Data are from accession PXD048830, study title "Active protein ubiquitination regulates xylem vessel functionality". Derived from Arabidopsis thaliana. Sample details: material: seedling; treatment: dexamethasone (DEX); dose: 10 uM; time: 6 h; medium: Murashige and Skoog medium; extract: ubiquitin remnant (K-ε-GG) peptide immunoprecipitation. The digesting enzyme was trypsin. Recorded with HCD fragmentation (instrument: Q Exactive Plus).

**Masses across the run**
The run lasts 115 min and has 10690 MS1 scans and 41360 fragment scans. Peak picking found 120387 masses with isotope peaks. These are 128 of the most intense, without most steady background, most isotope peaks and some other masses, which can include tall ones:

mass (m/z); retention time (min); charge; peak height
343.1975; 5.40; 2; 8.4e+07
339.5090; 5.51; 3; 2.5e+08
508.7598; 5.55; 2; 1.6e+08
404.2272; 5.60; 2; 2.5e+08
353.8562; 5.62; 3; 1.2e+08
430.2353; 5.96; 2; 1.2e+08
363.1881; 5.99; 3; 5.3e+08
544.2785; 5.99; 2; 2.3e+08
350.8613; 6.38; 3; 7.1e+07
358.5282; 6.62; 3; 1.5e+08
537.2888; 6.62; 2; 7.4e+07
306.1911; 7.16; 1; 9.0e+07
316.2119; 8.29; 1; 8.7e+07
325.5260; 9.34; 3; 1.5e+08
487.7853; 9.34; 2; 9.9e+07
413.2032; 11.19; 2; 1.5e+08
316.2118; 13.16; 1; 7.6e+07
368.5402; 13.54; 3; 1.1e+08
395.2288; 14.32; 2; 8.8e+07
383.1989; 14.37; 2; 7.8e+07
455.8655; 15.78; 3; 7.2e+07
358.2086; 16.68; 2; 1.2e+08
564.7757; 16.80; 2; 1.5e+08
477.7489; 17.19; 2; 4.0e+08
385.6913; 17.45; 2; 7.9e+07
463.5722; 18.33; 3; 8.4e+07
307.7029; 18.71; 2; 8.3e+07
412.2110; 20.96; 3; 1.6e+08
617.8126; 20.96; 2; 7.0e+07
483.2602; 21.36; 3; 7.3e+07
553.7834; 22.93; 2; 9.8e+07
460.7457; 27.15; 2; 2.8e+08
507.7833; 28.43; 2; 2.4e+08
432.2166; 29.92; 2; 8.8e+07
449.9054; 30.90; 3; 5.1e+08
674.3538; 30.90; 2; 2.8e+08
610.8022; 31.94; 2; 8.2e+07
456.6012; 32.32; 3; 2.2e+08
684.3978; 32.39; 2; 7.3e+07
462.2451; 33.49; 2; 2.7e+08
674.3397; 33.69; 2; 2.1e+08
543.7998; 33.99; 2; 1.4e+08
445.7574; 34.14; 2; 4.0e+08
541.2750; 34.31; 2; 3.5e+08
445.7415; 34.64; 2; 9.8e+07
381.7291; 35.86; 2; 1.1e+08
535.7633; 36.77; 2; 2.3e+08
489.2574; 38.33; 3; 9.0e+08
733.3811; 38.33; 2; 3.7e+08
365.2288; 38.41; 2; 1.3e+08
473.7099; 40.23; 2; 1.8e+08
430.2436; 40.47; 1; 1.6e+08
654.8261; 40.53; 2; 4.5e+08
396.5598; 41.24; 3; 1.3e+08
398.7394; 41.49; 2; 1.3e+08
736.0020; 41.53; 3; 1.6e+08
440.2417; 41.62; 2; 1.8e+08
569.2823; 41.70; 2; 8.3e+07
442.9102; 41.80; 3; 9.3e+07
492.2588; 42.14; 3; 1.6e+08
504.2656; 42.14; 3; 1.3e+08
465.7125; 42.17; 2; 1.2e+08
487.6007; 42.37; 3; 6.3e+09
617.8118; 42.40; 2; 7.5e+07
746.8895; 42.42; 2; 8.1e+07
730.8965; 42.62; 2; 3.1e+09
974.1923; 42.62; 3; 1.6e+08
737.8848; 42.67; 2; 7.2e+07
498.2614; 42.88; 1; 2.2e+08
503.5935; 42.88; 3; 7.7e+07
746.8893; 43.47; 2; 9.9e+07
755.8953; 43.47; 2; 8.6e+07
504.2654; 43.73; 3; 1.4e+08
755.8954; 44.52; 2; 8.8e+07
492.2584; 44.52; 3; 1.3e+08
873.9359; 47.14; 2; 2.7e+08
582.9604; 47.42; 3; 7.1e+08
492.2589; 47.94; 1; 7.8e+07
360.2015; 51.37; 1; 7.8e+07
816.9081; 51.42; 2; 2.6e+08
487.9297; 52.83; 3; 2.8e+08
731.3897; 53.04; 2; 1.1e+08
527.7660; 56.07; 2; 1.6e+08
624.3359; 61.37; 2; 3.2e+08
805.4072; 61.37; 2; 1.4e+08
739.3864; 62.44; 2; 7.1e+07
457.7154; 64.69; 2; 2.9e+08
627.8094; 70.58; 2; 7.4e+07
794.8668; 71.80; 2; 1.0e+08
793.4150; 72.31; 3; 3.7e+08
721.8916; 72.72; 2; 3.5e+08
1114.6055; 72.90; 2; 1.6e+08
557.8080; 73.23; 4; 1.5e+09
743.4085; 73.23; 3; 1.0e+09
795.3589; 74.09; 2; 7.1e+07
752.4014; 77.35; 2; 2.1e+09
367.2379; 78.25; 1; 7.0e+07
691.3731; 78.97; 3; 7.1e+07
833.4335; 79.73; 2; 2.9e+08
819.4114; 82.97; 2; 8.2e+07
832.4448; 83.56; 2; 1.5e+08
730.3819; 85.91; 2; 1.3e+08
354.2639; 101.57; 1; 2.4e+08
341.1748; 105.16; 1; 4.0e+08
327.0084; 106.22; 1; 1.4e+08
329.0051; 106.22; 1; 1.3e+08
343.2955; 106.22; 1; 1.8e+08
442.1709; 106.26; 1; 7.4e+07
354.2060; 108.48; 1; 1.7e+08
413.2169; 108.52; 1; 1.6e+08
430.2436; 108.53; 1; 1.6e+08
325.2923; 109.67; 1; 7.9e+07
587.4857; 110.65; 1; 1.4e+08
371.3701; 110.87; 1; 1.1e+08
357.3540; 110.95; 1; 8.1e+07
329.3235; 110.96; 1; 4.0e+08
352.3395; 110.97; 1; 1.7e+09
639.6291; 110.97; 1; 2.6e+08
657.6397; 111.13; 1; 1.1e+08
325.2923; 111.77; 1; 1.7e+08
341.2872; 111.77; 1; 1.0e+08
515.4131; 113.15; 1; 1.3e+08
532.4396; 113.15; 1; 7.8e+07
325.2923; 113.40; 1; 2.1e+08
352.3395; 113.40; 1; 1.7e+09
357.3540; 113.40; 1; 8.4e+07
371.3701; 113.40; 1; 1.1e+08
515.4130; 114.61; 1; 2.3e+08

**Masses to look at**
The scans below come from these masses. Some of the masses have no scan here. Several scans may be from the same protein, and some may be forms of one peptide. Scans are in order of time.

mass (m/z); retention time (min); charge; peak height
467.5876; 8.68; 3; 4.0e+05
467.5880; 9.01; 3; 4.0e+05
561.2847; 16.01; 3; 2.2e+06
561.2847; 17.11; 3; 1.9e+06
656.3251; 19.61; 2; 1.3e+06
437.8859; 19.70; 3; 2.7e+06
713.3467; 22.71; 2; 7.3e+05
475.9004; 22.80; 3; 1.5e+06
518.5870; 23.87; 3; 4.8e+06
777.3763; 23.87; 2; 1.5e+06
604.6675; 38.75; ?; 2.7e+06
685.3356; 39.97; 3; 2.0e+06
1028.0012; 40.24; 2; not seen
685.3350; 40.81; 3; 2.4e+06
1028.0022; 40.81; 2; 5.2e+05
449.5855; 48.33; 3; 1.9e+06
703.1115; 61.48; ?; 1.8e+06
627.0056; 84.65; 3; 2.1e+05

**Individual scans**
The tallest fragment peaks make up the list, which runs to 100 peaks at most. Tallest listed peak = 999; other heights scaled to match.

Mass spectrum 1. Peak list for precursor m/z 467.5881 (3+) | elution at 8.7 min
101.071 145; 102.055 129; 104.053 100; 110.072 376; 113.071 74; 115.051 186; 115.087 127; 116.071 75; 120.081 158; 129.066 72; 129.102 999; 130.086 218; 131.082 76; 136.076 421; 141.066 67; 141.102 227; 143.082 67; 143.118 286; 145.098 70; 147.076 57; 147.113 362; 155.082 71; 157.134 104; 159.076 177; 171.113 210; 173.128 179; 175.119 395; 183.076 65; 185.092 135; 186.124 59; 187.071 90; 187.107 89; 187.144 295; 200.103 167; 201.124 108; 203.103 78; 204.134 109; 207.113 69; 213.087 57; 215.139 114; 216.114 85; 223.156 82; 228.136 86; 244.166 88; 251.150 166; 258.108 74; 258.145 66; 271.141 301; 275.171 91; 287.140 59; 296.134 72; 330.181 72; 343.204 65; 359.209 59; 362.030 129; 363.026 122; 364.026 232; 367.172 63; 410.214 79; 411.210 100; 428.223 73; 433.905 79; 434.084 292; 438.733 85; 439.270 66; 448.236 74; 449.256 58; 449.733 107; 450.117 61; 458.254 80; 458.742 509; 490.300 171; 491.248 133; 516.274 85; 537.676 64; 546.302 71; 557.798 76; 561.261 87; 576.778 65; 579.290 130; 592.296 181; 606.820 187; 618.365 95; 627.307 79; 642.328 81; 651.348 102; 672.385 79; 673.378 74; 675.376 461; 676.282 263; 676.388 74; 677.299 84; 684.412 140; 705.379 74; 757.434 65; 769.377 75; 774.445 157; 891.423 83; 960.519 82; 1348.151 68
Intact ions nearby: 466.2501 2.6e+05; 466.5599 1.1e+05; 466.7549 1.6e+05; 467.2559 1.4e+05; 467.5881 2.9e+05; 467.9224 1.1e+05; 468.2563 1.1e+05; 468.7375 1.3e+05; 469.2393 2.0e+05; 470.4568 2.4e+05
Putative peptide: VAQAAGEVGQK[GG]TK (confidence 0.99)
Identified fragments: 129.102 y1-18, 675.376 y5, 147.113 y1, 143.118 a2, 130.086 y1-17, 171.113 b2, 606.820 y11-18^2, 490.300 y3, 774.445 y6, 101.071 Imm-Q, 102.055 Imm-E, 651.348 y12^2, 618.365 y4, 516.274 y9^2, 960.519 y8, 642.328 y12-18^2, 627.307 b7, 116.071 y2-17^2, 757.434 y6-17

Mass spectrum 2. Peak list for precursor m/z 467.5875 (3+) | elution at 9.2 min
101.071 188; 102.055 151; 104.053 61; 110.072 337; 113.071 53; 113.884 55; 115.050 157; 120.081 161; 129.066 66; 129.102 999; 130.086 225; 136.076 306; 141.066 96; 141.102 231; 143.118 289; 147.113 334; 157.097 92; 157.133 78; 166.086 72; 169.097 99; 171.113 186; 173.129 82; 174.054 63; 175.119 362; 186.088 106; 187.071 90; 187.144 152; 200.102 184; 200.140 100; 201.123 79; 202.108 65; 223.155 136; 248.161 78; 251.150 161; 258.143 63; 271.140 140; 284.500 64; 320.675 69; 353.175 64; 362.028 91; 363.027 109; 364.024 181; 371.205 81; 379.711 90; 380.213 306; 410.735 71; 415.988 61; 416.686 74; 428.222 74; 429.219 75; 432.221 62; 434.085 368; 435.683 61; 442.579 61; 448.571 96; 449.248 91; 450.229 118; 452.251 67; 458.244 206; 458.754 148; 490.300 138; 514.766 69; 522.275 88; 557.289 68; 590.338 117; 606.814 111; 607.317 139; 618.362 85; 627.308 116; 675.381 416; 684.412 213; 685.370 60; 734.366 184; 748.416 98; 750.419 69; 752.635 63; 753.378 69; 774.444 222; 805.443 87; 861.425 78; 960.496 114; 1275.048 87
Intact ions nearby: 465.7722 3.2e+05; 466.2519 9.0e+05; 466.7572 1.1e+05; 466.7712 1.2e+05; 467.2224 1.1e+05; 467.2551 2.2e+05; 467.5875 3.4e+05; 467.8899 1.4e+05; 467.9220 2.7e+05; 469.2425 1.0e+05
The same precursor as scan 1. The peaks in common include that scan's b2, b7, y1, y3, y4, y5 and y6.
Putative peptide: VAQAAGEVGQK[GG]TK (confidence 0.99)
Identified fragments: 129.102 y1-18, 675.381 y5, 147.113 y1, 143.118 a2, 130.086 y1-17, 774.444 y6, 101.071 Imm-Q, 171.113 b2, 200.102 internal-AAG, 102.055 Imm-E, 271.140 internal-AQA, 607.317 y11-17^2, 490.300 y3, 627.308 b7, 960.496 y8, 606.814 y11-18^2, 618.362 y4, 248.161 y2, 452.251 y7^2

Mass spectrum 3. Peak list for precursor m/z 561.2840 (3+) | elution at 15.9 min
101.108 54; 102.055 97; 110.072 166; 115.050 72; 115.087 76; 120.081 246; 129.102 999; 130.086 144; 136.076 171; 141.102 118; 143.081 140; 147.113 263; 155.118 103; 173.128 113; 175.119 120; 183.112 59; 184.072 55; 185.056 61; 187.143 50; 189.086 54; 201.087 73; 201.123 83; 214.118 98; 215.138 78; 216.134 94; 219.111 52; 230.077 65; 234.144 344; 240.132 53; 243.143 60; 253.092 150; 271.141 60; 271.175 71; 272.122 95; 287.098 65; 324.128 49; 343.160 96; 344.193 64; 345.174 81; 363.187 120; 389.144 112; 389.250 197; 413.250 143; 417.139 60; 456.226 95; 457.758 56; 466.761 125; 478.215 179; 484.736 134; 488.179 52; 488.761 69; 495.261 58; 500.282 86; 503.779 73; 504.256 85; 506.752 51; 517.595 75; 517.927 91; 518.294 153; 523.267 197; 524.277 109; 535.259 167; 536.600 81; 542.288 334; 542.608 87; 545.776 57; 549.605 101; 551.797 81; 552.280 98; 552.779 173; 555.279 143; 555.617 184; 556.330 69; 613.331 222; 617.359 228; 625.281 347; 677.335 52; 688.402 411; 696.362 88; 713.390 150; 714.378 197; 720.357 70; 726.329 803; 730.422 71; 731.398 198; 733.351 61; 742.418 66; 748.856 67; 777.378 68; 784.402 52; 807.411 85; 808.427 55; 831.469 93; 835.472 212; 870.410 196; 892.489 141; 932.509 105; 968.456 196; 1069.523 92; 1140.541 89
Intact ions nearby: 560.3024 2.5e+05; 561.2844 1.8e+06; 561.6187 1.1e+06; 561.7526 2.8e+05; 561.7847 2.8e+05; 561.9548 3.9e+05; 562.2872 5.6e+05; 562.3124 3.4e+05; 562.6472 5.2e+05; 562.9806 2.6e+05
Putative peptide: KAAAAEATK[GG]TFDESK (confidence 0.99)
Identified fragments: 129.102 y1-18, 726.329 y6, 625.281 y5, 234.144 y2, 542.288 b6, 147.113 y1, 120.081 Imm-F, 613.331 b7, 714.378 b8, 968.456 y7, 555.617 precursor-17^3, 478.215 y4, 535.259 y8^2, 130.086 y1-17, 413.250 b5, 555.279 precursor-18^3, 484.736 y7^2, 363.187 y3, 524.277 b6-18, 214.118 internal-AAA, 102.055 Imm-E, 343.160 internal-AAAE, 272.122 internal-AAE, 216.134 y2-18, 1069.523 y8, 1140.541 y9, 696.362 b8-18, 345.174 y3-18, 271.175 b3, 777.378 y14^2, 733.351 y13-17^2, 183.112 b2-17, 101.108 a1

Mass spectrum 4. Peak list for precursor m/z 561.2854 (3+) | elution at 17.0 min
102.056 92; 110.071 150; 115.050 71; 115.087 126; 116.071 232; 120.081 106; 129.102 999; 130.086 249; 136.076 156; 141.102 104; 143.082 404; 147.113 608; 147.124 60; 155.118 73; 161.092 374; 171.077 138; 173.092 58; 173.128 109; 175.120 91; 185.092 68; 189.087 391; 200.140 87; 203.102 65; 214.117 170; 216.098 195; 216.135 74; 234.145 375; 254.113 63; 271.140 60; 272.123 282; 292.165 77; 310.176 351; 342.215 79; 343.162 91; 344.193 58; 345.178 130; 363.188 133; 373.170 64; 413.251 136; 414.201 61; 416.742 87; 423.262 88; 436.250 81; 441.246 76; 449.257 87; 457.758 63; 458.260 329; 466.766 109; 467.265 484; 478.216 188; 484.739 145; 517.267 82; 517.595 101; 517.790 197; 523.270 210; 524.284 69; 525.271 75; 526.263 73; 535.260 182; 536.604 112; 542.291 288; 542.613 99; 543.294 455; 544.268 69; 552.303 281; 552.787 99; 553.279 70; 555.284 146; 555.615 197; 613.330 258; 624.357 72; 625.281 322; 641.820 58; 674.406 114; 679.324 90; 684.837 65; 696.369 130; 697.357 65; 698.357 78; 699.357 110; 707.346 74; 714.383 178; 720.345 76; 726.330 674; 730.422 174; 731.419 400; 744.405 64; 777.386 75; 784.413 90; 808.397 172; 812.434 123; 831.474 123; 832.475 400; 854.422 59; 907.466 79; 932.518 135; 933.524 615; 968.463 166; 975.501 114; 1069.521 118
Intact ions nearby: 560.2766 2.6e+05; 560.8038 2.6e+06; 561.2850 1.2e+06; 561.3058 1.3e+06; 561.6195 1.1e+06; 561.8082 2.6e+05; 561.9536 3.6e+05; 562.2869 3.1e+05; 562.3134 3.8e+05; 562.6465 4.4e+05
The same precursor as scan 3. Recurring here: scan 3's y4, y5, y6, y7, y7^2, y8, y8^2 and y14^2.
Putative peptide: KAAAAEATK[GG]TFDESK (confidence 0.99)
Identified fragments: 129.102 y1-18, 726.330 y6, 147.113 y1, 234.145 y2, 625.281 y5, 542.291 b6, 272.123 internal-AAE, 613.330 b7, 130.086 y1-17, 555.615 precursor-17^3, 478.216 y4, 535.260 y8^2, 714.383 b8, 214.117 internal-AAA, 968.463 y7, 555.284 precursor-18^3, 484.739 y7^2, 413.251 b5, 363.188 y3, 345.178 y3-18, 696.369 b8-18, 1069.521 y8, 120.081 Imm-F, 102.056 Imm-E, 343.162 internal-AAAE, 200.140 b2, 342.215 b4, 525.271 b6-17, 777.386 y14^2, 216.135 y2-18, 526.263 y8-18^2, 524.284 b6-18, 697.357 b8-17, 373.170 internal-AEAT, 254.113 internal-AAE-18, 173.092 y3-18^2
Probable second peptide in the scan: STTTGHLIYK, charge 2, m/z 560.80; its peaks: 189.087 b2, 310.176 y2, 423.262 y3, 730.422 y6, 831.474 y7, 932.518 y8

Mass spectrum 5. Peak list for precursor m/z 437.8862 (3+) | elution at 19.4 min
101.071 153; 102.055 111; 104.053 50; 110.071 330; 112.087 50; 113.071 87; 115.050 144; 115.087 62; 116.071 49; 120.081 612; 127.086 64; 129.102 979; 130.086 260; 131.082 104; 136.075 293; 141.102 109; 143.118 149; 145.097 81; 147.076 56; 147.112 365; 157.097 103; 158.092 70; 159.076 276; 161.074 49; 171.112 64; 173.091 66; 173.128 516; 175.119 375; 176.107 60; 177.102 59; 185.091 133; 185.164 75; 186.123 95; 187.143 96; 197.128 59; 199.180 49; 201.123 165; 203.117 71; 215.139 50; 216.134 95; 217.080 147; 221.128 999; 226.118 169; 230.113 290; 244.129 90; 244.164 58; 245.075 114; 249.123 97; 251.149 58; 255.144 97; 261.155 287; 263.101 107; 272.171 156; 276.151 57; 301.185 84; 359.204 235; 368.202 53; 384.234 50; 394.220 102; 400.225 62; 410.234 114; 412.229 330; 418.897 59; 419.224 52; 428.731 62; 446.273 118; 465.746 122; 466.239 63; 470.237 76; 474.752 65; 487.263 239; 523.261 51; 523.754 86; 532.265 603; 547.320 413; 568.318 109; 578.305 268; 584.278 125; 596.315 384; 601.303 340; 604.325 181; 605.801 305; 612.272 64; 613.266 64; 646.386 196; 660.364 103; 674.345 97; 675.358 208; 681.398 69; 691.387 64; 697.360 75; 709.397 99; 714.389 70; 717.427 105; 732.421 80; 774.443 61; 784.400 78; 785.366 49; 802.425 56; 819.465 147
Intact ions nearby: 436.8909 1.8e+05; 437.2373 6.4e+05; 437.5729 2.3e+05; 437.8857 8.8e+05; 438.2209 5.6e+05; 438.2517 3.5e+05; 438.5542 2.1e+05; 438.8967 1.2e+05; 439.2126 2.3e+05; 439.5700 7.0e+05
Putative peptide: TFDESKETINK (confidence 0.99)
Identified fragments: 221.128 a2, 129.102 y1-18, 120.081 Imm-F, 532.265 y9^2, 147.112 y1, 605.801 y10^2, 261.155 y2, 130.086 y1-17, 604.325 y5, 819.465 y7, 465.746 y8-18^2, 410.234 y7^2, 102.055 Imm-E, 131.082 y2^2, 249.123 b2, 244.129 y2-17, 523.754 y9-17^2, 732.421 y6, 474.752 y8^2, 466.239 y8-17^2, 802.425 y7-17, 523.261 y9-18^2

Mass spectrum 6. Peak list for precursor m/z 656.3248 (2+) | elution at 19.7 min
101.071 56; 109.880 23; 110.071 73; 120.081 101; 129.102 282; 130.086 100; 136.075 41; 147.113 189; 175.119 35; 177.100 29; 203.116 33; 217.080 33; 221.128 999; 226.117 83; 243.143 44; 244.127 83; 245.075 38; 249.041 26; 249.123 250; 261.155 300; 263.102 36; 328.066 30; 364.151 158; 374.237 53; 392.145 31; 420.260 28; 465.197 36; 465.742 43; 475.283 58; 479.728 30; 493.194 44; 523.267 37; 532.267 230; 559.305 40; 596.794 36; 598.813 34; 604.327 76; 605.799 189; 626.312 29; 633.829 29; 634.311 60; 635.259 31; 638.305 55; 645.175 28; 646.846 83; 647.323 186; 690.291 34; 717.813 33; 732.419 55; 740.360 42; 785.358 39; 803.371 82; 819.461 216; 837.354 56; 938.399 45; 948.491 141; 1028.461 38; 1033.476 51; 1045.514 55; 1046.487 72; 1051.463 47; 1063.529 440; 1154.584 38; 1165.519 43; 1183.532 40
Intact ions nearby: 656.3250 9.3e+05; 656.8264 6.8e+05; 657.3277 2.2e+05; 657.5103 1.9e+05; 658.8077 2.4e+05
Same neutral mass as scan 5, at another charge and at about the same time. The peaks in common include scan 5's b2, y1, y2, y5, y6, y7, y9^2 and y10^2.
Putative peptide: TFDESKETINK (confidence 0.99)
Identified fragments: 221.128 a2, 1063.529 y9, 261.155 y2, 129.102 y1-18, 249.123 b2, 532.267 y9^2, 819.461 y7, 605.799 y10^2, 147.113 y1, 647.323 precursor-18^2, 364.151 b3, 948.491 y8, 120.081 Imm-F, 130.086 y1-17, 244.127 y2-17, 604.327 y5, 1046.487 y9-17, 475.283 y4, 837.354 b7, 732.419 y6, 1045.514 y9-18, 374.237 y3, 1033.476 b9-18, 938.399 b8, 493.194 b4, 243.143 y2-18, 465.742 y8-18^2, 1165.519 b10, 245.075 internal-DE, 523.267 y9-18^2, 263.102 internal-FD, 465.197 a4, 596.794 y10-18^2, 217.080 internal-ES, 392.145 internal-FDE

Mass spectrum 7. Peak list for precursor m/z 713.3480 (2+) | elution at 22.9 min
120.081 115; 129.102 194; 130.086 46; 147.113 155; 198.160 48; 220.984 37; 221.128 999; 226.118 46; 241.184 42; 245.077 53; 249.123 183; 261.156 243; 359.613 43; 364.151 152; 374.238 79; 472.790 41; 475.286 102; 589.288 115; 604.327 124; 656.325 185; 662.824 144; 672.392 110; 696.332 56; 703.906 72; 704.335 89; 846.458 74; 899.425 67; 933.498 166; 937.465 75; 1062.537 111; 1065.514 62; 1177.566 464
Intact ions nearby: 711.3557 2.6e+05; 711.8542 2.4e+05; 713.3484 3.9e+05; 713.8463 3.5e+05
Relative to scan 5, this peptide measures about 114.04 Da heavier. The peaks in common include that scan's b2, y1, y2 and y5. Shifted by that mass, divided by the ion's charge: scan 5's y6 to 846.458, y7 to 933.498, y9^2 to 589.288, y10^2 to 662.824.
Putative peptide: TFDESK[GG]ETINK (confidence 0.99)
Identified fragments: 221.128 a2, 1177.566 y9, 261.156 y2, 129.102 y1-18, 249.123 b2, 933.498 y7, 147.113 y1, 364.151 b3, 662.824 y10^2, 604.327 y5, 589.288 y9^2, 120.081 Imm-F, 1062.537 y8, 475.286 y4, 704.335 precursor-18^2, 374.238 y3, 846.458 y6, 245.077 internal-DE, 130.086 y1-17

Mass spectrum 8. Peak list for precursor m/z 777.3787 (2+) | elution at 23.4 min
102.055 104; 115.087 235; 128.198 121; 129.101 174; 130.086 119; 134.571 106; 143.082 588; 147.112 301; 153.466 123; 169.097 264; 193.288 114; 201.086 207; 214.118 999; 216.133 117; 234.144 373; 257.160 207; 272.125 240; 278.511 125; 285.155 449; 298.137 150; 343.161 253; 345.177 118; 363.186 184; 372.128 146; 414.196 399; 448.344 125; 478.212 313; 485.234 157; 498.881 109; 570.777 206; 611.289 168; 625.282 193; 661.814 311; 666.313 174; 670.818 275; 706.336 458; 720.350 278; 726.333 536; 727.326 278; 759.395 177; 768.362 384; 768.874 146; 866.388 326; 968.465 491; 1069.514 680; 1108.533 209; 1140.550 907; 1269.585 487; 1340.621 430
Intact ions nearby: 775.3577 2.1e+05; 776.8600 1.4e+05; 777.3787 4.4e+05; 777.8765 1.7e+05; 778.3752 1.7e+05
Against scan 3, the neutral mass is about 128.09 Da lighter. Shared peaks include scan 3's y2, y3, y4, y5, y6, y7, y8 and y9. Moved by the same mass: scan 3's b3 to 143.082 (b2 here), b5 to 285.155 (b4 here), b6 to 414.196 (b5 here), b7 to 485.234 (b6 here).
Putative peptide: AAAAEATK[GG]TFDESK (confidence 0.99)
Identified fragments: 214.118 b3, 1140.550 y9, 1069.514 y8, 143.082 b2, 726.333 y6, 968.465 y7, 1269.585 y10, 706.336 y12^2, 285.155 b4, 1340.621 y11, 414.196 b5, 768.362 precursor-18^2, 234.144 y2, 478.212 y4, 661.814 y11-18^2, 147.112 y1, 670.818 y11^2, 343.161 internal-AAAE, 272.125 internal-AAE, 115.087 a2, 201.086 internal-AE, 257.160 a4, 570.777 y9^2, 625.282 y5, 363.186 y3, 129.101 y1-18, 485.234 b6, 130.086 y1-17, 345.177 y3-18, 216.133 y2-18, 102.055 Imm-E

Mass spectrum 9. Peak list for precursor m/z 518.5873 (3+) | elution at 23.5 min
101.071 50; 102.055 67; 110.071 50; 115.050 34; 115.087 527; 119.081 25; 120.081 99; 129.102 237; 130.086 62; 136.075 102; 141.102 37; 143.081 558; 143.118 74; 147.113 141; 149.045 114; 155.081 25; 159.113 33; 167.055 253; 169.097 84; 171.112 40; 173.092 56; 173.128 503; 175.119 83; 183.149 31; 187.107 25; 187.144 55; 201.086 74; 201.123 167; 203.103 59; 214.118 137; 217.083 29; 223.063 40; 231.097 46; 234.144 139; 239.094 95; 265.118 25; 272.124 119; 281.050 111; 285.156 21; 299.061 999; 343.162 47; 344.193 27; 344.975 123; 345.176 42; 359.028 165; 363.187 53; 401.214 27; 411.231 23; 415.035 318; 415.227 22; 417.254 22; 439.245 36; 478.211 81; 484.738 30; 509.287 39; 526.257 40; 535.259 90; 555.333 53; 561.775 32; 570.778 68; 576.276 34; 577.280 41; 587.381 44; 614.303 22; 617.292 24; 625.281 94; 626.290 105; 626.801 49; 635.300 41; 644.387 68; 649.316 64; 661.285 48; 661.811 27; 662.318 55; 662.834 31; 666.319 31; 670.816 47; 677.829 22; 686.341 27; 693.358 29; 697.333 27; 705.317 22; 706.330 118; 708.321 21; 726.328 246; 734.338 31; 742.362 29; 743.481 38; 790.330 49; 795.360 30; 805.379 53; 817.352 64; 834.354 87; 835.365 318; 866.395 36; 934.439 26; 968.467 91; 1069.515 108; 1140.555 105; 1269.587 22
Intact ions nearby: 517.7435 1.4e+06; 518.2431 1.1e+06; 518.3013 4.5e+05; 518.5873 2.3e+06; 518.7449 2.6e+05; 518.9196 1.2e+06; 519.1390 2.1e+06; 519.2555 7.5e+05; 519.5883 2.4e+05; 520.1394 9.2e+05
Same neutral mass as scan 8, at another charge and at about the same time. Recurring here: that scan's y6, y7, y8, y9, y9^2, y10, y11^2 and y12^2.
Putative peptide: AAAAEATK[GG]TFDESK (confidence 0.99)
Identified fragments: 143.081 b2, 115.087 a2, 726.328 y6, 129.102 y1-18, 147.113 y1, 234.144 y2, 214.118 b3, 272.124 internal-AAE, 706.330 y12^2, 1069.515 y8, 1140.555 y9, 626.290 y10-18^2, 120.081 Imm-F, 625.281 y5, 968.467 y7, 535.259 y8^2, 478.211 y4, 570.778 y9^2, 102.055 Imm-E, 130.086 y1-17, 173.092 y3-18^2, 363.187 y3, 670.816 y11^2, 343.162 internal-AAAE, 231.097 y4-17^2, 345.176 y3-18, 635.300 y10^2, 526.257 y8-18^2, 561.775 y9-18^2, 484.738 y7^2, 697.333 y12-18^2, 661.811 y11-18^2, 415.227 internal-ATK[GG], 1269.587 y10, 708.321 y6-18, 285.156 b4

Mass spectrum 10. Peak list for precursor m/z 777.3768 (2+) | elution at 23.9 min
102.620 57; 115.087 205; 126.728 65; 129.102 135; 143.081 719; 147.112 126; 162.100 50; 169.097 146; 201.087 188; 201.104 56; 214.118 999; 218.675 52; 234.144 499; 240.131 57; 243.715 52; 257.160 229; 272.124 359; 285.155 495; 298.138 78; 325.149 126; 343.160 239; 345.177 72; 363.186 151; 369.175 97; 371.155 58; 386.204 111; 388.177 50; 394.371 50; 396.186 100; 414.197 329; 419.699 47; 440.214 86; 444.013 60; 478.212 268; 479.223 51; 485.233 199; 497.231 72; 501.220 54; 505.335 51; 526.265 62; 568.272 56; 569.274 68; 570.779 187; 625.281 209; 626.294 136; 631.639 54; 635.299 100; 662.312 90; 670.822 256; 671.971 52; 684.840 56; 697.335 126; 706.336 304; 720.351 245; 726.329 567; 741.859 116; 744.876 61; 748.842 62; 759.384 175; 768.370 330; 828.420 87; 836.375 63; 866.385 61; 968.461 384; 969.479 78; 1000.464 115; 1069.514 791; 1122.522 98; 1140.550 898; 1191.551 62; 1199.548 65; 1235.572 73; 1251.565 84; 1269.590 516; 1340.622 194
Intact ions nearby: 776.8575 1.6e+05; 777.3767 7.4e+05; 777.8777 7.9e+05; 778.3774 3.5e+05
Same neutral mass as scan 9, at another charge and at about the same time. Shared peaks include scan 9's y7, y8, y9, y9^2, y10, y10^2, y11^2 and y12^2.
Putative peptide: AAAAEATK[GG]TFDESK (confidence 0.99)
Identified fragments: 214.118 b3, 1140.550 y9, 1069.514 y8, 143.081 b2, 726.329 y6, 1269.590 y10, 234.144 y2, 285.155 b4, 968.461 y7, 272.124 internal-AAE, 768.370 precursor-18^2, 414.197 b5, 706.336 y12^2, 478.212 y4, 670.822 y11^2, 343.160 internal-AAAE, 257.160 a4, 625.281 y5, 115.087 a2, 485.233 b6, 1340.622 y11, 201.087 internal-AE, 570.779 y9^2, 363.186 y3, 626.294 y10-18^2, 129.102 y1-18, 147.112 y1, 697.335 y12-18^2, 741.859 y13^2, 386.204 a5, 396.186 b5-18, 635.299 y10^2, 828.420 b8, 345.177 y3-18, 1191.551 b11, 568.272 b7-18

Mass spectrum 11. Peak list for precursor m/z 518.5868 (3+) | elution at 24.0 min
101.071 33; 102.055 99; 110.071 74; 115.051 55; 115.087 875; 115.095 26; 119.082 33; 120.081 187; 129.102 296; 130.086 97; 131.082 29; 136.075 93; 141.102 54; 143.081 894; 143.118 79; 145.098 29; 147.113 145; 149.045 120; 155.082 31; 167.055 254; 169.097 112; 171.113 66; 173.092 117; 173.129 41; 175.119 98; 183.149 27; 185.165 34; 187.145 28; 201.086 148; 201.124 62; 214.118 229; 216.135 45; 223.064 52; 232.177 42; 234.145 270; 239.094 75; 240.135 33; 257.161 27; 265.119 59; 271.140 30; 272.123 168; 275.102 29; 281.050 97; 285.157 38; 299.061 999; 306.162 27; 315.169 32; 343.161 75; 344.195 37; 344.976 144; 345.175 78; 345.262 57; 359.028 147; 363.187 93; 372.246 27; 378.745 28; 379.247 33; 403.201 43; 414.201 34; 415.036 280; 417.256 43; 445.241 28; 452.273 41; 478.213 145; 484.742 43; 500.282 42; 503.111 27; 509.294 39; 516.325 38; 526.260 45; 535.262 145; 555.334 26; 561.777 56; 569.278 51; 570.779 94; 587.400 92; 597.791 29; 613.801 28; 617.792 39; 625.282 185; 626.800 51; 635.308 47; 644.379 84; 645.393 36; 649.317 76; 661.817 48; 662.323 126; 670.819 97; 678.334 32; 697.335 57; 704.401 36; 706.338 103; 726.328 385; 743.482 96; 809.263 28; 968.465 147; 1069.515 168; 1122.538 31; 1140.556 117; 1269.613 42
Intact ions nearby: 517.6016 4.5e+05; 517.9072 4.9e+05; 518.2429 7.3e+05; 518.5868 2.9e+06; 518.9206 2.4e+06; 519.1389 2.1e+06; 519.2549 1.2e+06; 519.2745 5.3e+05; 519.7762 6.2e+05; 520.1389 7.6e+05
The same neutral mass as scan 10, in a different charge state and at about the same time. The peaks in common include that scan's y5, y6, y7, y8, y9, y9^2, y11^2 and y12^2.
Putative peptide: AAAAEATK[GG]TFDESK (confidence 0.99)
Identified fragments: 143.081 b2, 115.087 a2, 726.328 y6, 129.102 y1-18, 234.145 y2, 214.118 b3, 120.081 Imm-F, 625.282 y5, 272.123 internal-AAE, 1069.515 y8, 201.086 internal-AE, 968.465 y7, 147.113 y1, 535.262 y8^2, 478.213 y4, 1140.556 y9, 173.092 y3-18^2, 706.338 y12^2, 102.055 Imm-E, 670.819 y11^2, 130.086 y1-17, 570.779 y9^2, 363.187 y3, 345.175 y3-18, 343.161 internal-AAAE, 697.335 y12-18^2, 561.777 y9-18^2, 661.817 y11-18^2, 216.135 y2-18, 526.260 y8-18^2, 484.742 y7^2, 285.157 b4, 344.195 internal-TK[GG], 414.201 b5, 1122.538 y9-18, 445.241 internal-TK[GG]T, 257.161 a4

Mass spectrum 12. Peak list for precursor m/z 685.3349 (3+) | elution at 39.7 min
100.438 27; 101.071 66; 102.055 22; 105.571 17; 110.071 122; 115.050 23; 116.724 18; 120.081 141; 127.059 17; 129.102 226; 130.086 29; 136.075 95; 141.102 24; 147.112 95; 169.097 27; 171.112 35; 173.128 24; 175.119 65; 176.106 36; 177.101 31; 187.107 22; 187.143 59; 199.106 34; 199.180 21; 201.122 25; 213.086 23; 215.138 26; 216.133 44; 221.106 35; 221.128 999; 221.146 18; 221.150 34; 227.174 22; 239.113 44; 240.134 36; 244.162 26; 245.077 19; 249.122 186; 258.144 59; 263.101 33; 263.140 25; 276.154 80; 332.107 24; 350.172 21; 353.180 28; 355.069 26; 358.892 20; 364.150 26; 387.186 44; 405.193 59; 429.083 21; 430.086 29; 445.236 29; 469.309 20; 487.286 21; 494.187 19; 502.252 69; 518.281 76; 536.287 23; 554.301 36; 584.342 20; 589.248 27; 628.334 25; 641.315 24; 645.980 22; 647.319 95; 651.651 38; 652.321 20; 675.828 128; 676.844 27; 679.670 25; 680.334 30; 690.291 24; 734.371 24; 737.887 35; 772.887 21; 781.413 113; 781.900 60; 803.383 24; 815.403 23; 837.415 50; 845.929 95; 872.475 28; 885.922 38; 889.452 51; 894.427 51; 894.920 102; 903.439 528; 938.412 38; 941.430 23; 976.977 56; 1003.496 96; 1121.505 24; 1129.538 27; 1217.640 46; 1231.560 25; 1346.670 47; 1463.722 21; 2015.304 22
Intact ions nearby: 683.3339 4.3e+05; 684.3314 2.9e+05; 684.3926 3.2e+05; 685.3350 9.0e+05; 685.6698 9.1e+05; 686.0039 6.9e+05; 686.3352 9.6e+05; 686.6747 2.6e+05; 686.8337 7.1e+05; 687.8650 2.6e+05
Compared with scan 7, the neutral mass is about 628.30 Da heavier. Shared peaks include scan 7's b2, b3 and y1. Moved by the same mass, divided by the ion's charge: scan 7's y2 to 889.452 (y6 here), y9^2 to 903.439 (y14^2 here), y10^2 to 976.977 (y15^2 here).
Putative peptide: TFDESKETINK[GG]EIEEK (confidence 0.99)
Identified fragments: 221.128 a2, 903.439 y14^2, 129.102 y1-18, 249.122 b2, 120.081 Imm-F, 781.413 y12^2, 894.920 y14-17^2, 1003.496 y7, 845.929 y13^2, 647.319 y5, 147.112 y1, 276.154 y2, 518.281 y4, 502.252 y7^2, 258.144 y2-18, 187.143 internal-TI-28, 405.193 y3, 976.977 y15^2, 889.452 y6, 894.427 y14-18^2, 837.415 y13-17^2, 1346.670 y10, 1217.640 y9, 387.186 y3-18, 216.133 internal-SK, 651.651 y15^3, 938.412 b8, 737.887 y11^2, 263.101 internal-FD, 445.236 y6^2, 130.086 y1-17, 215.138 internal-TI, 364.150 b3, 679.670 precursor-17^3, 332.107 internal-DES, 102.055 Imm-E, 772.887 y12-17^2, 245.077 internal-DE

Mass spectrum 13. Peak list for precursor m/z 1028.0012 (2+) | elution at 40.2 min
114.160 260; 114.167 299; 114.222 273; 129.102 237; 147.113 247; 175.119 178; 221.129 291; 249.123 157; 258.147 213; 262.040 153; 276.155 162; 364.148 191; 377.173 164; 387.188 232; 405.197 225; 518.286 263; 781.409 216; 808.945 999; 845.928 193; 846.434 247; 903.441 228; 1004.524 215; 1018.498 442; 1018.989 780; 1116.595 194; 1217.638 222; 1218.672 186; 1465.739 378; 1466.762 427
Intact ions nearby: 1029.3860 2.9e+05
Putative peptide: TFDESKETINK[GG]EIEEK via the M+1 peak (confidence 0.98)
Identified fragments: 1018.989 precursor-17^2, 1018.498 precursor-18^2, 221.129 a2, 518.286 y4, 147.113 y1, 846.434 y13^2 iso1, 129.102 y1-18, 387.188 y3-18, 903.441 y14^2, 405.197 y3, 1217.638 y9, 781.409 y12^2, 258.147 y2-18, 1116.595 y8, 845.928 y13^2, 364.148 b3, 276.155 y2, 249.123 b2

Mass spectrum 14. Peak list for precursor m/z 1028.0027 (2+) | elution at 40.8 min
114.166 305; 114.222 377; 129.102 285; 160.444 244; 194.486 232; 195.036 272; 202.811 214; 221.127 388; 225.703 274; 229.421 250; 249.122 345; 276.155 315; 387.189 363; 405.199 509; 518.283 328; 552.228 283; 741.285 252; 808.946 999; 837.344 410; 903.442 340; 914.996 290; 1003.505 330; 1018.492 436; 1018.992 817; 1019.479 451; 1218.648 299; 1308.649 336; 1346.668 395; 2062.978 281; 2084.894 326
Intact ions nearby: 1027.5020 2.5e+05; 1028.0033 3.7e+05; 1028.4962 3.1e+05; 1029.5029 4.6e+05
Putative peptide: TFDESKETINK[GG]EIEEK via the M+1 peak (confidence 0.90)
Identified fragments: 1018.992 precursor-17^2, 405.199 y3, 1018.492 precursor-18^2, 1346.668 y10, 221.127 a2, 387.189 y3-18, 249.122 b2, 903.442 y14^2, 1003.505 y7, 518.283 y4, 276.155 y2, 129.102 y1-18

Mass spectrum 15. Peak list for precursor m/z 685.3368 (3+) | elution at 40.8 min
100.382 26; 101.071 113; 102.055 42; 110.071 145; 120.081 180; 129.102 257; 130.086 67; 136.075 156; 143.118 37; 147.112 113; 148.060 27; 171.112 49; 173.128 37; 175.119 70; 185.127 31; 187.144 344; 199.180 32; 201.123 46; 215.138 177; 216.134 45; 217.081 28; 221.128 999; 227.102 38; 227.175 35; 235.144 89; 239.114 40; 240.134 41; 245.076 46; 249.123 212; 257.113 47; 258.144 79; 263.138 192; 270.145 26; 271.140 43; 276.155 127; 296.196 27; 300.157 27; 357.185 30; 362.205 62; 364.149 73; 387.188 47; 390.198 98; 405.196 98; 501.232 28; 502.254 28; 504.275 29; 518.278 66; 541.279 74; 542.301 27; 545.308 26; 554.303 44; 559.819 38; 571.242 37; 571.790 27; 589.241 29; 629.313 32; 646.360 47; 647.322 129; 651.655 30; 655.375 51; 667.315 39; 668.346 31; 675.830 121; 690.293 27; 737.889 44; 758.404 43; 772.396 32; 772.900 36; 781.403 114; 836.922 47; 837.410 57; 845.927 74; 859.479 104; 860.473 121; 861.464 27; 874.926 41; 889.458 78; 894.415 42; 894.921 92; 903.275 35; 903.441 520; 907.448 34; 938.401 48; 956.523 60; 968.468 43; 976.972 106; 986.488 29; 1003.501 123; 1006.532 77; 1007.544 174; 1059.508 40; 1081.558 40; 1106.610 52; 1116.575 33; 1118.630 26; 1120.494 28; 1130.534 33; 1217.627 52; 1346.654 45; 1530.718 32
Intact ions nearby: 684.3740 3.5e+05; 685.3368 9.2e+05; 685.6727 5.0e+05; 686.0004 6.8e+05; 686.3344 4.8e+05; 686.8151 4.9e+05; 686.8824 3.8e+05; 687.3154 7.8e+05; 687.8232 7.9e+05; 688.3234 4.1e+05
Same precursor as scan 12. Recurring here: scan 12's y7^2, y9, y11^2, y12^2, y13^2, y14^2, y15^2 and y15^3.
Putative peptide: TFDESKETINK[GG]EIEEK (confidence 0.99)
Identified fragments: 221.128 a2, 903.441 y14^2, 187.144 internal-TI-28, 129.102 y1-18, 249.123 b2, 120.081 Imm-F, 215.138 internal-TI, 647.322 y5, 276.155 y2, 1003.501 y7, 781.403 y12^2, 147.112 y1, 976.972 y15^2, 405.196 y3, 894.921 y14-17^2, 258.144 y2-18, 889.458 y6, 845.927 y13^2, 364.149 b3, 130.086 y1-17, 518.278 y4, 837.410 y13-17^2, 1217.627 y9, 938.401 b8, 836.922 y13-18^2, 387.188 y3-18, 245.076 internal-DE, 216.134 internal-SK, 737.889 y11^2, 968.468 y15-17^2, 102.055 Imm-E, 772.900 y12-18^2 iso1, 1116.575 y8, 772.396 y12-18^2, 629.313 y5-18, 651.655 y15^3, 357.185 internal-NK[GG], 217.081 internal-ES, 502.254 y7^2

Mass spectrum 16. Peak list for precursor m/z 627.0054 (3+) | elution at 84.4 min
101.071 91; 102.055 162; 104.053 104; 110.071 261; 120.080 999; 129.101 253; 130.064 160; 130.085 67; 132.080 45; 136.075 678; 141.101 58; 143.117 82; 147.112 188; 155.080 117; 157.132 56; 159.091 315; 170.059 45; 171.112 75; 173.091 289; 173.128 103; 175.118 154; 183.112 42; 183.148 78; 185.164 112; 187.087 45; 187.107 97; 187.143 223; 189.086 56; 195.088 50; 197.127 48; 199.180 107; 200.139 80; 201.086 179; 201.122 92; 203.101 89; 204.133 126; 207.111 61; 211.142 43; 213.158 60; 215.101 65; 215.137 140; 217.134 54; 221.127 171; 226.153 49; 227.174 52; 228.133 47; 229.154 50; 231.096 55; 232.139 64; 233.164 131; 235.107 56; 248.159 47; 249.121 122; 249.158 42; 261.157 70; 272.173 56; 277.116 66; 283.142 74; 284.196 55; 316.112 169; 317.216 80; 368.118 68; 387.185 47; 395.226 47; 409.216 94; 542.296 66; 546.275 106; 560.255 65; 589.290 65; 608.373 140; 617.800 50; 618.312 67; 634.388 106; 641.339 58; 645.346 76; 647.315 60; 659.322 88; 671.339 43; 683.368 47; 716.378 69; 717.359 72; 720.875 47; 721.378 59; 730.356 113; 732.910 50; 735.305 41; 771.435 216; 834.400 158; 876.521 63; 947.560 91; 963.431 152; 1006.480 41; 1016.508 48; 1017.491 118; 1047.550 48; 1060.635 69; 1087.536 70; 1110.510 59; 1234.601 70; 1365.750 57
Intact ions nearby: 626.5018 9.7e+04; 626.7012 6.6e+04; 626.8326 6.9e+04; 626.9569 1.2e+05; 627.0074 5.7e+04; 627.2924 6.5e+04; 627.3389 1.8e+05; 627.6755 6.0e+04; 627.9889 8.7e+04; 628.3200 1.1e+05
Putative peptide: AEDVVSSMLAK[GG]GFILGK (confidence 0.99)
Identified fragments: 120.080 Imm-F, 173.091 a2, 129.101 y1-18, 147.112 y1, 201.086 b2, 316.112 b3, 102.055 Imm-E, 204.133 y2, 634.388 y6, 104.053 Imm-M, 187.107 y2-17, 947.560 y8, 317.216 y3, 1060.635 y9, 130.085 y1-17, 876.521 y7, 1365.750 y12, 284.196 internal-ILG, 732.910 y13^2

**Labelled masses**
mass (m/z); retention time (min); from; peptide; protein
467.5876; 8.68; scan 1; VAQAAGEVGQK[GG]TK; BPA1
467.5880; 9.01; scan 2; VAQAAGEVGQK[GG]TK; BPA1
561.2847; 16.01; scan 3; KAAAAEATK[GG]TFDESK; PCAP1
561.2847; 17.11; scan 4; KAAAAEATK[GG]TFDESK; PCAP1
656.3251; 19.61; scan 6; TFDESKETINK; PCAP1
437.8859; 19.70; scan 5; TFDESKETINK; PCAP1
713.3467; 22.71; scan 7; TFDESK[GG]ETINK; PCAP1
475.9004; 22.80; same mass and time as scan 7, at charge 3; TFDESK[GG]ETINK; PCAP1
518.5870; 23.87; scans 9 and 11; AAAAEATK[GG]TFDESK; PCAP1
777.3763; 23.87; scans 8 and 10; AAAAEATK[GG]TFDESK; PCAP1
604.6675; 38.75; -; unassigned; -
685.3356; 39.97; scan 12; TFDESKETINK[GG]EIEEK; PCAP1
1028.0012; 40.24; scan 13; TFDESKETINK[GG]EIEEK via the M+1 peak; PCAP1
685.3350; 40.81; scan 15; TFDESKETINK[GG]EIEEK; PCAP1
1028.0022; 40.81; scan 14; TFDESKETINK[GG]EIEEK via the M+1 peak; PCAP1
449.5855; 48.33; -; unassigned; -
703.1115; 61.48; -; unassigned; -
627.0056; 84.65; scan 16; AEDVVSSMLAK[GG]GFILGK; BPA1

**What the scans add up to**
- Scans 1, 2 and 16: 2 peptides of Binding partner of ACD11 1 (BPA1, Q9LFD5). These scans cover residues 100-116 and 214-226 of its 259 residues.
- Scans 3, 4, 5, 6, 7, 8, 9, 10, 11, 12, 13, 14 and 15: 4 peptides of Plasma membrane-associated cation-binding protein 1 (PCAP1, Q96262). These scans cover residues 23-47 of its 225 residues.